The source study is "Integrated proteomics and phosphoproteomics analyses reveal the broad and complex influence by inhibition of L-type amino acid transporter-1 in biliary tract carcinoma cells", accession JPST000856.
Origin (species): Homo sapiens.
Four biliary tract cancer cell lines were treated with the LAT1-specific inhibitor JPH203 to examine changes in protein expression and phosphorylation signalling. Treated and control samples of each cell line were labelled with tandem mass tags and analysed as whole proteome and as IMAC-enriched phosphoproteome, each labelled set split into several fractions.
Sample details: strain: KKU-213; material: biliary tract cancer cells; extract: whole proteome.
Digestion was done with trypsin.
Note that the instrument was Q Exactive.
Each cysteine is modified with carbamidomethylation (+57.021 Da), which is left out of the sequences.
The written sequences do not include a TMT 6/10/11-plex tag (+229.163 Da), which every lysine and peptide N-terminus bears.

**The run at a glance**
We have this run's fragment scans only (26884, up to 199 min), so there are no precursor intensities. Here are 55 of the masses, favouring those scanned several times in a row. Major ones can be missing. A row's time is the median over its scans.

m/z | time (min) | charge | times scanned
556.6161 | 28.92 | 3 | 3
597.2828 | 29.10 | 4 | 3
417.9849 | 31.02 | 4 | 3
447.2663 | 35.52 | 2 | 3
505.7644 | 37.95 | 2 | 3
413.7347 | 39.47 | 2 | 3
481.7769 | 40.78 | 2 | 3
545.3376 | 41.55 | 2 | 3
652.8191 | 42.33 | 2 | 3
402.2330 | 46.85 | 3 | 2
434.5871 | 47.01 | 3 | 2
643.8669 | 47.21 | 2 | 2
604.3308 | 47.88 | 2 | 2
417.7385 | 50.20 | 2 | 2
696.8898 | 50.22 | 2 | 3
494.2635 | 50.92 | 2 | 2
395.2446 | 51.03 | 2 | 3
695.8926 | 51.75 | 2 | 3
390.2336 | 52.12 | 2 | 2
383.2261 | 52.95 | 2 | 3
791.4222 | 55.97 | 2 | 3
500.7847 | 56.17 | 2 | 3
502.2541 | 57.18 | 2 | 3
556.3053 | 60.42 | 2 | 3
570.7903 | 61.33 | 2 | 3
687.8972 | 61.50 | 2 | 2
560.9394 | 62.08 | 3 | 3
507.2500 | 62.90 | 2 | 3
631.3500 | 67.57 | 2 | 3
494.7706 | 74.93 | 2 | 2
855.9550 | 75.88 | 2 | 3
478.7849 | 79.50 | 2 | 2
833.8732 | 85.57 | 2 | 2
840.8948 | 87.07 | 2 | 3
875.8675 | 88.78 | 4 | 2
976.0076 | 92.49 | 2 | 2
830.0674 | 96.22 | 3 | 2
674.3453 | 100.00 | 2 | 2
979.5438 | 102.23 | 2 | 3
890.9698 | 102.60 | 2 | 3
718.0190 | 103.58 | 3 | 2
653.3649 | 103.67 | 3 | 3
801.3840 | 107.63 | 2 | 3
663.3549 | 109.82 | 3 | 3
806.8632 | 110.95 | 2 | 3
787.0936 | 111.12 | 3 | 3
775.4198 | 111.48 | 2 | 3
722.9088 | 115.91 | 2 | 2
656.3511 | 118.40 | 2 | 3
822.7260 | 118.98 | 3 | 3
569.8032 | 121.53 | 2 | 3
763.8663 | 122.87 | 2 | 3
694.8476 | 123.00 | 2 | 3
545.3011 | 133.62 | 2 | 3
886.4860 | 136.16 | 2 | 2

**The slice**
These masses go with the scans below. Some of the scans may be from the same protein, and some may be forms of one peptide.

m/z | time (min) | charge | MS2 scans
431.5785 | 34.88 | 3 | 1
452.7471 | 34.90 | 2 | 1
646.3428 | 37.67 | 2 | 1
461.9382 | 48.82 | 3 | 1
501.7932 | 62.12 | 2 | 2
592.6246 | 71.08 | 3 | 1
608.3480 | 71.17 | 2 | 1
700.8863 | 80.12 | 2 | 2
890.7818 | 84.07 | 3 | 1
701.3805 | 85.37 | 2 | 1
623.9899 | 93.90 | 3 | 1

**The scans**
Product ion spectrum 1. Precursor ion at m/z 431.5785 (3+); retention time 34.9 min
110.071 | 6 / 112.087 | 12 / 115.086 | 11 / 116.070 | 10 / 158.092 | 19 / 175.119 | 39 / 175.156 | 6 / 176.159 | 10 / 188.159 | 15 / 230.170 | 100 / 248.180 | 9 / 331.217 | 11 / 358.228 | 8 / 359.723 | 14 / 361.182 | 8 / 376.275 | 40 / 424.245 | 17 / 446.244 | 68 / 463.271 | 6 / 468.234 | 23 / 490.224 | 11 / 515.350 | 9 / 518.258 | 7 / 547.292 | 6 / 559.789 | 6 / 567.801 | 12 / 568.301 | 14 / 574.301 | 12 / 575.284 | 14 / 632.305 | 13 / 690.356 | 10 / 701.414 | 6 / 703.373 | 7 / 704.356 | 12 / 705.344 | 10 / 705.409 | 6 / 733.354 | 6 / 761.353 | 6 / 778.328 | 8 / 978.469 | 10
Best candidate: TDEGERK
P(correct): 90%
Competing matches: -
Protein: Laminin subunit beta-1 (LAMB1, P07942)
Annotated peaks: 230.170 is whole tag; 446.244 is b2; 376.275 is y1; 424.245 is y5^2; 359.723 is y4^2; 575.284 is b3; 632.305 is b4; 112.087 is imm R-NH3; 331.217 is b1; 515.350 is y2-NH3; 701.414 is y4-NH3; 761.353 is b5; 547.292 is a3; 733.354 is a5

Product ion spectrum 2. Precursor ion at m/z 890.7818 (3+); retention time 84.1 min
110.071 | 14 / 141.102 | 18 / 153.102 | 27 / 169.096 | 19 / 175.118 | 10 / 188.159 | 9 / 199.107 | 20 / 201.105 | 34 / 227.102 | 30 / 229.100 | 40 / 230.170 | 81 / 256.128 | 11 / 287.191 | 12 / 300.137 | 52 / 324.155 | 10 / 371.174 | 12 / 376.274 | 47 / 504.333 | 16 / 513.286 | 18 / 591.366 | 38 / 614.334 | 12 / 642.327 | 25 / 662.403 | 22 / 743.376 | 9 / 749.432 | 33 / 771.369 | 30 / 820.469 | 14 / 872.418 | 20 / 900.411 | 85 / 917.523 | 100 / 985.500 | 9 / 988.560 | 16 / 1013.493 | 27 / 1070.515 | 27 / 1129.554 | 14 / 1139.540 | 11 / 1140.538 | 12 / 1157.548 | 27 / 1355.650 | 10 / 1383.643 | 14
Best candidate: GPEEEEIGSPEPMAAPASASQK
P(correct): 99%
Competing matches: -
Protein: Kinesin-like protein KIF22 (KIF22, Q14807)
Annotated peaks: 917.523 is y7; 900.411 is b6; 230.170 is whole tag; 300.137 is int. PMA; 376.274 is y1; 229.100 is int. PM; 591.366 is y3; 201.105 is int. PM-CO; 749.432 is y5; 771.369 is b5; 227.102 is int. PE; 1070.515 is b8; 1157.548 is b9; 1013.493 is b7; 642.327 is b4; 662.403 is y4; 199.107 is int. PE-CO; 872.418 is a6; 169.096 is int. AP; 513.286 is b3; 141.102 is int. AP-CO; 988.560 is y8; 504.333 is y2; 820.469 is y6; 1383.643 is b11; 1129.554 is a9; 287.191 is b1; 371.174 is int. PMAA; 614.334 is a4; 1140.538 is b9-H2O iso1; 256.128 is int. PAS; 1139.540 is b9-H2O; 1355.650 is a11; 324.155 is int. PEP; 985.500 is a7; 743.376 is a5

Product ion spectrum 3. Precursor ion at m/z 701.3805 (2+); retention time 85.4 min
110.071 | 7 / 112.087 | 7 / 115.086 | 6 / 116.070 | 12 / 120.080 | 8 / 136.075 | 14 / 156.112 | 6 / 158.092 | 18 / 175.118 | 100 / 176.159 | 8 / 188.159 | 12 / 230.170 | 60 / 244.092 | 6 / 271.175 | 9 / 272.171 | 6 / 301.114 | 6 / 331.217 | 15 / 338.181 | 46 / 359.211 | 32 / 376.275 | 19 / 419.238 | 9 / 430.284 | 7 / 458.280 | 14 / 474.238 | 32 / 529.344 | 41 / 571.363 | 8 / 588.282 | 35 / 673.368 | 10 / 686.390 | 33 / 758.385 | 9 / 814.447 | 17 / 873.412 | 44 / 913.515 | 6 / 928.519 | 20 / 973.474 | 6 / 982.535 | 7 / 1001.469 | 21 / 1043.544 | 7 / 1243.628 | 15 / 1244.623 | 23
Best candidate: EDNIGN[+0.9840]QLLR
P(correct): 99%
Competing matches: -
Protein: NF-kappa-B-repressing factor (NKRF, O15226)
Annotated peaks: 175.118 is y1; 230.170 is whole tag; 873.412 is b6; 529.344 is y4; 588.282 is b3; 359.211 is b1; 474.238 is b2; 1001.469 is b7; 928.519 is y8; 158.092 is y1-NH3; 331.217 is a1; 271.175 is y2-NH3; 758.385 is b5; 1043.544 is y9; 112.087 is imm R-NH3; 244.092 is int. N[+0.9840]Q; 973.474 is a7; 301.114 is int. GN[+0.9840]Q

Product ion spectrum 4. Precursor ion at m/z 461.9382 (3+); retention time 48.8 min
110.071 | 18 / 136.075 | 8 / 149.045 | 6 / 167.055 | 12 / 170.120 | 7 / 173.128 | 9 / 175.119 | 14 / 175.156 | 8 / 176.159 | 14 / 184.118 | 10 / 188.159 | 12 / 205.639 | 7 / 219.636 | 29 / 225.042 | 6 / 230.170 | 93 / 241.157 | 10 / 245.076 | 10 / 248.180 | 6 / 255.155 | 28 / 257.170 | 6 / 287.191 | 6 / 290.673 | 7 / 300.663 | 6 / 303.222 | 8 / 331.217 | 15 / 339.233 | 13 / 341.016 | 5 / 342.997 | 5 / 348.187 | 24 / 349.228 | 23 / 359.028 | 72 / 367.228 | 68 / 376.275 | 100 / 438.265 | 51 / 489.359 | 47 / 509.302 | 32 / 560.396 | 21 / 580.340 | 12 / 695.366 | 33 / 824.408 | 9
Best candidate: HAAADEALK
P(correct): 99%
Competing matches: -
Protein: NF-kappa-B-repressing factor (NKRF, O15226)
Annotated peaks: 376.275 is y1; 230.170 is whole tag; 367.228 is b1; 438.265 is b2; 489.359 is y2; 695.366 is b5; 509.302 is b3; 219.636 is b2^2; 255.155 is b3^2; 348.187 is b5^2; 560.396 is y3; 110.071 is imm H; 339.233 is a1; 580.340 is b4; 184.118 is b1^2; 245.076 is int. DE; 824.408 is b6; 290.673 is b4^2

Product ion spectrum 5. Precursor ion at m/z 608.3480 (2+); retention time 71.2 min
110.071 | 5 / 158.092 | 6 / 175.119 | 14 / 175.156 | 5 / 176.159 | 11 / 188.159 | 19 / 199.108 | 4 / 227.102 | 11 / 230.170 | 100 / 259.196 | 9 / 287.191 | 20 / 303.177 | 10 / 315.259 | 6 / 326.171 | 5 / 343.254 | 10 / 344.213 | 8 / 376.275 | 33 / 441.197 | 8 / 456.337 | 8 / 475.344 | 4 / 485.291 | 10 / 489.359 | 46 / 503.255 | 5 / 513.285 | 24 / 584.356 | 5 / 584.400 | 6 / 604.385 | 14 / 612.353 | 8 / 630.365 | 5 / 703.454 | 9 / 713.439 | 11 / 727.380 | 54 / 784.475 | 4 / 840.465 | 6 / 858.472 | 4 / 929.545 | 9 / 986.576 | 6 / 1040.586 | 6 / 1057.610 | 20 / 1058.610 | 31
Best candidate: LLQEAEQR
P(correct): 90%
Competing matches: -
Protein: Conserved oligomeric Golgi complex subunit 4 (COG4, Q9H9E3)
Annotated peaks: 230.170 is whole tag; 175.119 is y1; 713.439 is b4; 343.254 is b1; 303.177 is y2; 456.337 is b2; 584.400 is b3; 315.259 is a1; 158.092 is y1-NH3; 503.255 is y4; 784.475 is b5

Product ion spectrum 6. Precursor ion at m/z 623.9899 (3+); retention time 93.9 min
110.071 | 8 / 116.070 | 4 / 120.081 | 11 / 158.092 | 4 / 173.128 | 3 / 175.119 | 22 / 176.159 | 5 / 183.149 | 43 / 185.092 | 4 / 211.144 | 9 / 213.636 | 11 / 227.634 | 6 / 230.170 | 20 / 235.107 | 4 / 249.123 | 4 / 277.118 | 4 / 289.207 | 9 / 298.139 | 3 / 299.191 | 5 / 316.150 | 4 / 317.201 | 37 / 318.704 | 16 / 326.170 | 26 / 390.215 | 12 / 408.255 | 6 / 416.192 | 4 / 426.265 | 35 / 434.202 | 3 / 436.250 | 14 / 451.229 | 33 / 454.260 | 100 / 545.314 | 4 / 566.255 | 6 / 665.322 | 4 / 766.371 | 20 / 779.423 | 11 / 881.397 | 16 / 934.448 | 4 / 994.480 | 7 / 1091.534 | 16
Best candidate: SHPLDPIDTVDFER
P(correct): 99%
Competing matches: -
Protein: Glutamine--tRNA ligase (QARS1, P47897)
Annotated peaks: 454.260 is b2; 183.149 is int. PL-CO; 317.201 is b1; 426.265 is a2; 451.229 is y3; 326.170 is int. PLD; 175.119 is y1; 766.371 is y6; 230.170 is whole tag; 1091.534 is y9; 881.397 is y7; 436.250 is b2-H2O; 390.215 is b5^2; 779.423 is b5; 120.081 is imm F; 211.144 is int. PL; 289.207 is a1; 110.071 is imm H; 994.480 is y8; 566.255 is y4; 227.634 is b2^2; 249.123 is int. FE-CO; 158.092 is y1-NH3; 316.150 is int. DTV; 665.322 is y5; 277.118 is int. FE; 434.202 is y3-NH3; 298.139 is int. DTV-H2O

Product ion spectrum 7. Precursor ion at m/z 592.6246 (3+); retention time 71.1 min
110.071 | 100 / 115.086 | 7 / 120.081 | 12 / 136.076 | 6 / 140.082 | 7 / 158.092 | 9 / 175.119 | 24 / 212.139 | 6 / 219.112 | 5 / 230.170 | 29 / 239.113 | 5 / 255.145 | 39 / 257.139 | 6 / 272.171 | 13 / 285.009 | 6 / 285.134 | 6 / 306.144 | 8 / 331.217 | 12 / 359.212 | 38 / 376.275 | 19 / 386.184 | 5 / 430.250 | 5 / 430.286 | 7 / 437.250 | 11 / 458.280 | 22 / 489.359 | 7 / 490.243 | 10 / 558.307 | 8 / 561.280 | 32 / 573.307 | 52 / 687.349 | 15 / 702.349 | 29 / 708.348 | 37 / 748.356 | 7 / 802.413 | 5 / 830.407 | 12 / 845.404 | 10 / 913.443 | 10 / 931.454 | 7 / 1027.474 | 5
Best candidate: EVN[+0.9840]EQTHFASMPR
P(correct): 99%
Competing matches: -
Protein: NF-kappa-B-repressing factor (NKRF, O15226)
Annotated peaks: 110.071 is imm H; 573.307 is b3; 255.145 is y2-NH3; 359.212 is b1; 708.348 is y6; 561.280 is y5; 702.349 is b4; 230.170 is whole tag; 175.119 is y1; 458.280 is b2; 272.171 is y2; 120.081 is imm F; 830.407 is b5; 331.217 is a1; 490.243 is y4; 845.404 is y7; 913.443 is b6-H2O; 158.092 is y1-NH3; 306.144 is int. FAS; 931.454 is b6; 430.286 is a2; 285.134 is int. HF; 257.139 is int. HF-CO; 802.413 is a5; 386.184 is y3-NH3; 219.112 is int. FA; 239.113 is int. TH

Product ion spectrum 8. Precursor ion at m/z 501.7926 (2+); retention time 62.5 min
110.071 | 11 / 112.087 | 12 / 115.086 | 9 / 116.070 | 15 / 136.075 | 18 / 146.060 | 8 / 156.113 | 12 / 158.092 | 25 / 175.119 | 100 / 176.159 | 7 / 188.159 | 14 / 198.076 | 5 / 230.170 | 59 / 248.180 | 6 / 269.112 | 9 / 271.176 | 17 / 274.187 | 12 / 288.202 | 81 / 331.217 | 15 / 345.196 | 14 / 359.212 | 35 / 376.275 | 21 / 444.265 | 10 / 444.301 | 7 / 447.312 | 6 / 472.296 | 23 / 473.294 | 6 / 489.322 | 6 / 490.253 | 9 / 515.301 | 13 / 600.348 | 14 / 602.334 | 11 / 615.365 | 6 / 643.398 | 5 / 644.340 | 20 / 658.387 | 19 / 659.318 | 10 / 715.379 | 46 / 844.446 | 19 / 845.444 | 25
Best candidate: DVAEALR
P(correct): 85%
Competing matches: another sequence or form (prob. 15%)
Protein: Alanine--tRNA ligase, mitochondrial (AARS2, Q5JTZ9) (or a close relative)
Annotated peaks: 175.119 is y1; 288.202 is y2; 230.170 is whole tag; 715.379 is b5; 158.092 is y1-NH3; 644.340 is b4; 658.387 is y6; 271.176 is y2-NH3; 345.196 is b1; 515.301 is b3; 112.087 is imm R-NH3; 444.265 is b2

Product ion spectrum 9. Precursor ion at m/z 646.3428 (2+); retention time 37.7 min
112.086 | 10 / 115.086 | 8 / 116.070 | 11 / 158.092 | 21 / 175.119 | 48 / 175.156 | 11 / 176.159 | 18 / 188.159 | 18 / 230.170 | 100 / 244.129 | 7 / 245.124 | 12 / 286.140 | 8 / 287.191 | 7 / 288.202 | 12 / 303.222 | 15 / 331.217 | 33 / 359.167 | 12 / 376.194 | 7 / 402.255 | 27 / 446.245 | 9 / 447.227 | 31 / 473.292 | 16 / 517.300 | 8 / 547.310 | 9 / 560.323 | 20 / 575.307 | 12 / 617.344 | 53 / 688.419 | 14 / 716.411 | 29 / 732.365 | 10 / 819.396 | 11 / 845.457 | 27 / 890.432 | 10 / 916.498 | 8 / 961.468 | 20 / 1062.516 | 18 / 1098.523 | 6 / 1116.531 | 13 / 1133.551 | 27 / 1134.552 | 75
Best candidate: TAASGVEANSR
P(correct): 99%
Competing matches: -
Protein: PDZ and LIM domain protein 1 (PDLIM1, O00151)
Annotated peaks: 230.170 is whole tag; 617.344 is b5; 175.119 is y1; 331.217 is b1; 447.227 is y4; 716.411 is b6; 845.457 is b7; 402.255 is b2; 158.092 is y1-NH3; 560.323 is b4; 961.468 is y10; 473.292 is b3; 303.222 is a1; 688.419 is a6; 245.124 is y2-NH3; 359.167 is y3-NH3; 819.396 is y8; 890.432 is y9; 112.086 is imm R-NH3; 732.365 is y7; 286.140 is int. GVE; 916.498 is b8; 376.194 is y3; 244.129 is int. SGV

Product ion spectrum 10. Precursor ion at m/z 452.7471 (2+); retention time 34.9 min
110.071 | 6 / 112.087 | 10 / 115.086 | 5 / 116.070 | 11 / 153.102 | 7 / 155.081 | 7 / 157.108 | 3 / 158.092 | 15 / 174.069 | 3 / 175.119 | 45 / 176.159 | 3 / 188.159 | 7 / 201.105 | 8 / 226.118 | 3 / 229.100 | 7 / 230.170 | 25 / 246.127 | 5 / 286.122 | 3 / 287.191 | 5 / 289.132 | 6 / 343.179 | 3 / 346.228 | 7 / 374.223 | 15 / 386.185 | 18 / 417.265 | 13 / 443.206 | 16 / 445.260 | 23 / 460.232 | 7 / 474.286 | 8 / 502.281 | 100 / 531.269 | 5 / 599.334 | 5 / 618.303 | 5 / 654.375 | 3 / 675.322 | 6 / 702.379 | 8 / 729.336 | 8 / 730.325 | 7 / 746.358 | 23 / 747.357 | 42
Best candidate: GSAGPMR
P(correct): 99%
Competing matches: -
Protein: RNA-binding protein 39 (RBM39, Q14498)
Annotated peaks: 502.281 is b4; 175.119 is y1; 230.170 is whole tag; 445.260 is b3; 386.185 is y3-NH3; 443.206 is y4-NH3; 374.223 is b2; 158.092 is y1-NH3; 417.265 is a3; 112.087 is imm R-NH3; 201.105 is int. PM-CO; 474.286 is a4; 346.228 is a2; 155.081 is int. GP; 229.100 is int. PM; 460.232 is y4; 289.132 is y2-NH3; 287.191 is b1; 618.303 is y6; 531.269 is y5; 599.334 is b5; 286.122 is int. GPM; 226.118 is int. AGP; 157.108 is y1-H2O

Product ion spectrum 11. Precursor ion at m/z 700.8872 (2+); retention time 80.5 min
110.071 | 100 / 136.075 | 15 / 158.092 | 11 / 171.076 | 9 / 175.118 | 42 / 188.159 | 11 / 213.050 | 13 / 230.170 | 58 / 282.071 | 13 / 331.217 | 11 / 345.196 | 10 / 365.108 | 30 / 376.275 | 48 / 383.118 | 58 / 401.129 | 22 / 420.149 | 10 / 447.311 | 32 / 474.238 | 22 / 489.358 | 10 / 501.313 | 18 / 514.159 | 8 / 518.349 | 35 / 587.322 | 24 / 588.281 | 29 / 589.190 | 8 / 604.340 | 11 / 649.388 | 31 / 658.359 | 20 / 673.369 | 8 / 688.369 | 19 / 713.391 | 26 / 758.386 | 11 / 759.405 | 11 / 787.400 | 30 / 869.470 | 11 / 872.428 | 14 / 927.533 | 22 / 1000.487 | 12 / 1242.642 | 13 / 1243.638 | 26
Against scan 3, the neutral mass is about 0.99 Da lighter. Shared peaks include scan 3's b2, b3, b5 and y1. Moved by the same mass: that scan's b6 to 872.428, b7 to 1000.487, y8 to 927.533.
Best candidate: EDNIGNQLLR
P(correct): 98%
Competing matches: -
Protein: NF-kappa-B-repressing factor (NKRF, O15226)
Annotated peaks: 230.170 is whole tag; 175.118 is y1; 588.281 is b3; 474.238 is b2; 927.533 is y8; 872.428 is b6; 1000.487 is b7; 158.092 is y1-NH3; 331.217 is a1; 758.386 is b5

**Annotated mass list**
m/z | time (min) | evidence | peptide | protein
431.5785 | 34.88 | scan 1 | TDEGERK | LAMB1
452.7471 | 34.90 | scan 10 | GSAGPMR | RBM39
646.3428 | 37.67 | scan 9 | TAASGVEANSR | PDLIM1
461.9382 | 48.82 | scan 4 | HAAADEALK | NKRF
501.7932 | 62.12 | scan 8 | DVAEALR | AARS2 (or a close relative)
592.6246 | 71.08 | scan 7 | EVN[+0.9840]EQTHFASMPR | NKRF
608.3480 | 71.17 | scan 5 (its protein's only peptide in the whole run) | LLQEAEQR | COG4 (rests on one peptide)
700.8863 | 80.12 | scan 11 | EDNIGNQLLR | NKRF
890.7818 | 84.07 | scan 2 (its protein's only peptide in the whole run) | GPEEEEIGSPEPMAAPASASQK | KIF22 (rests on one peptide)
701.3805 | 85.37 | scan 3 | EDNIGN[+0.9840]QLLR | NKRF
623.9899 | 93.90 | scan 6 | SHPLDPIDTVDFER | QARS1

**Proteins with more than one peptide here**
- Scans 3, 4, 7 and 11: 3 peptides of NF-kappa-B-repressing factor (NKRF, O15226). These scans cover residues 82-94, 399-407 and 551-560 of its 690 residues.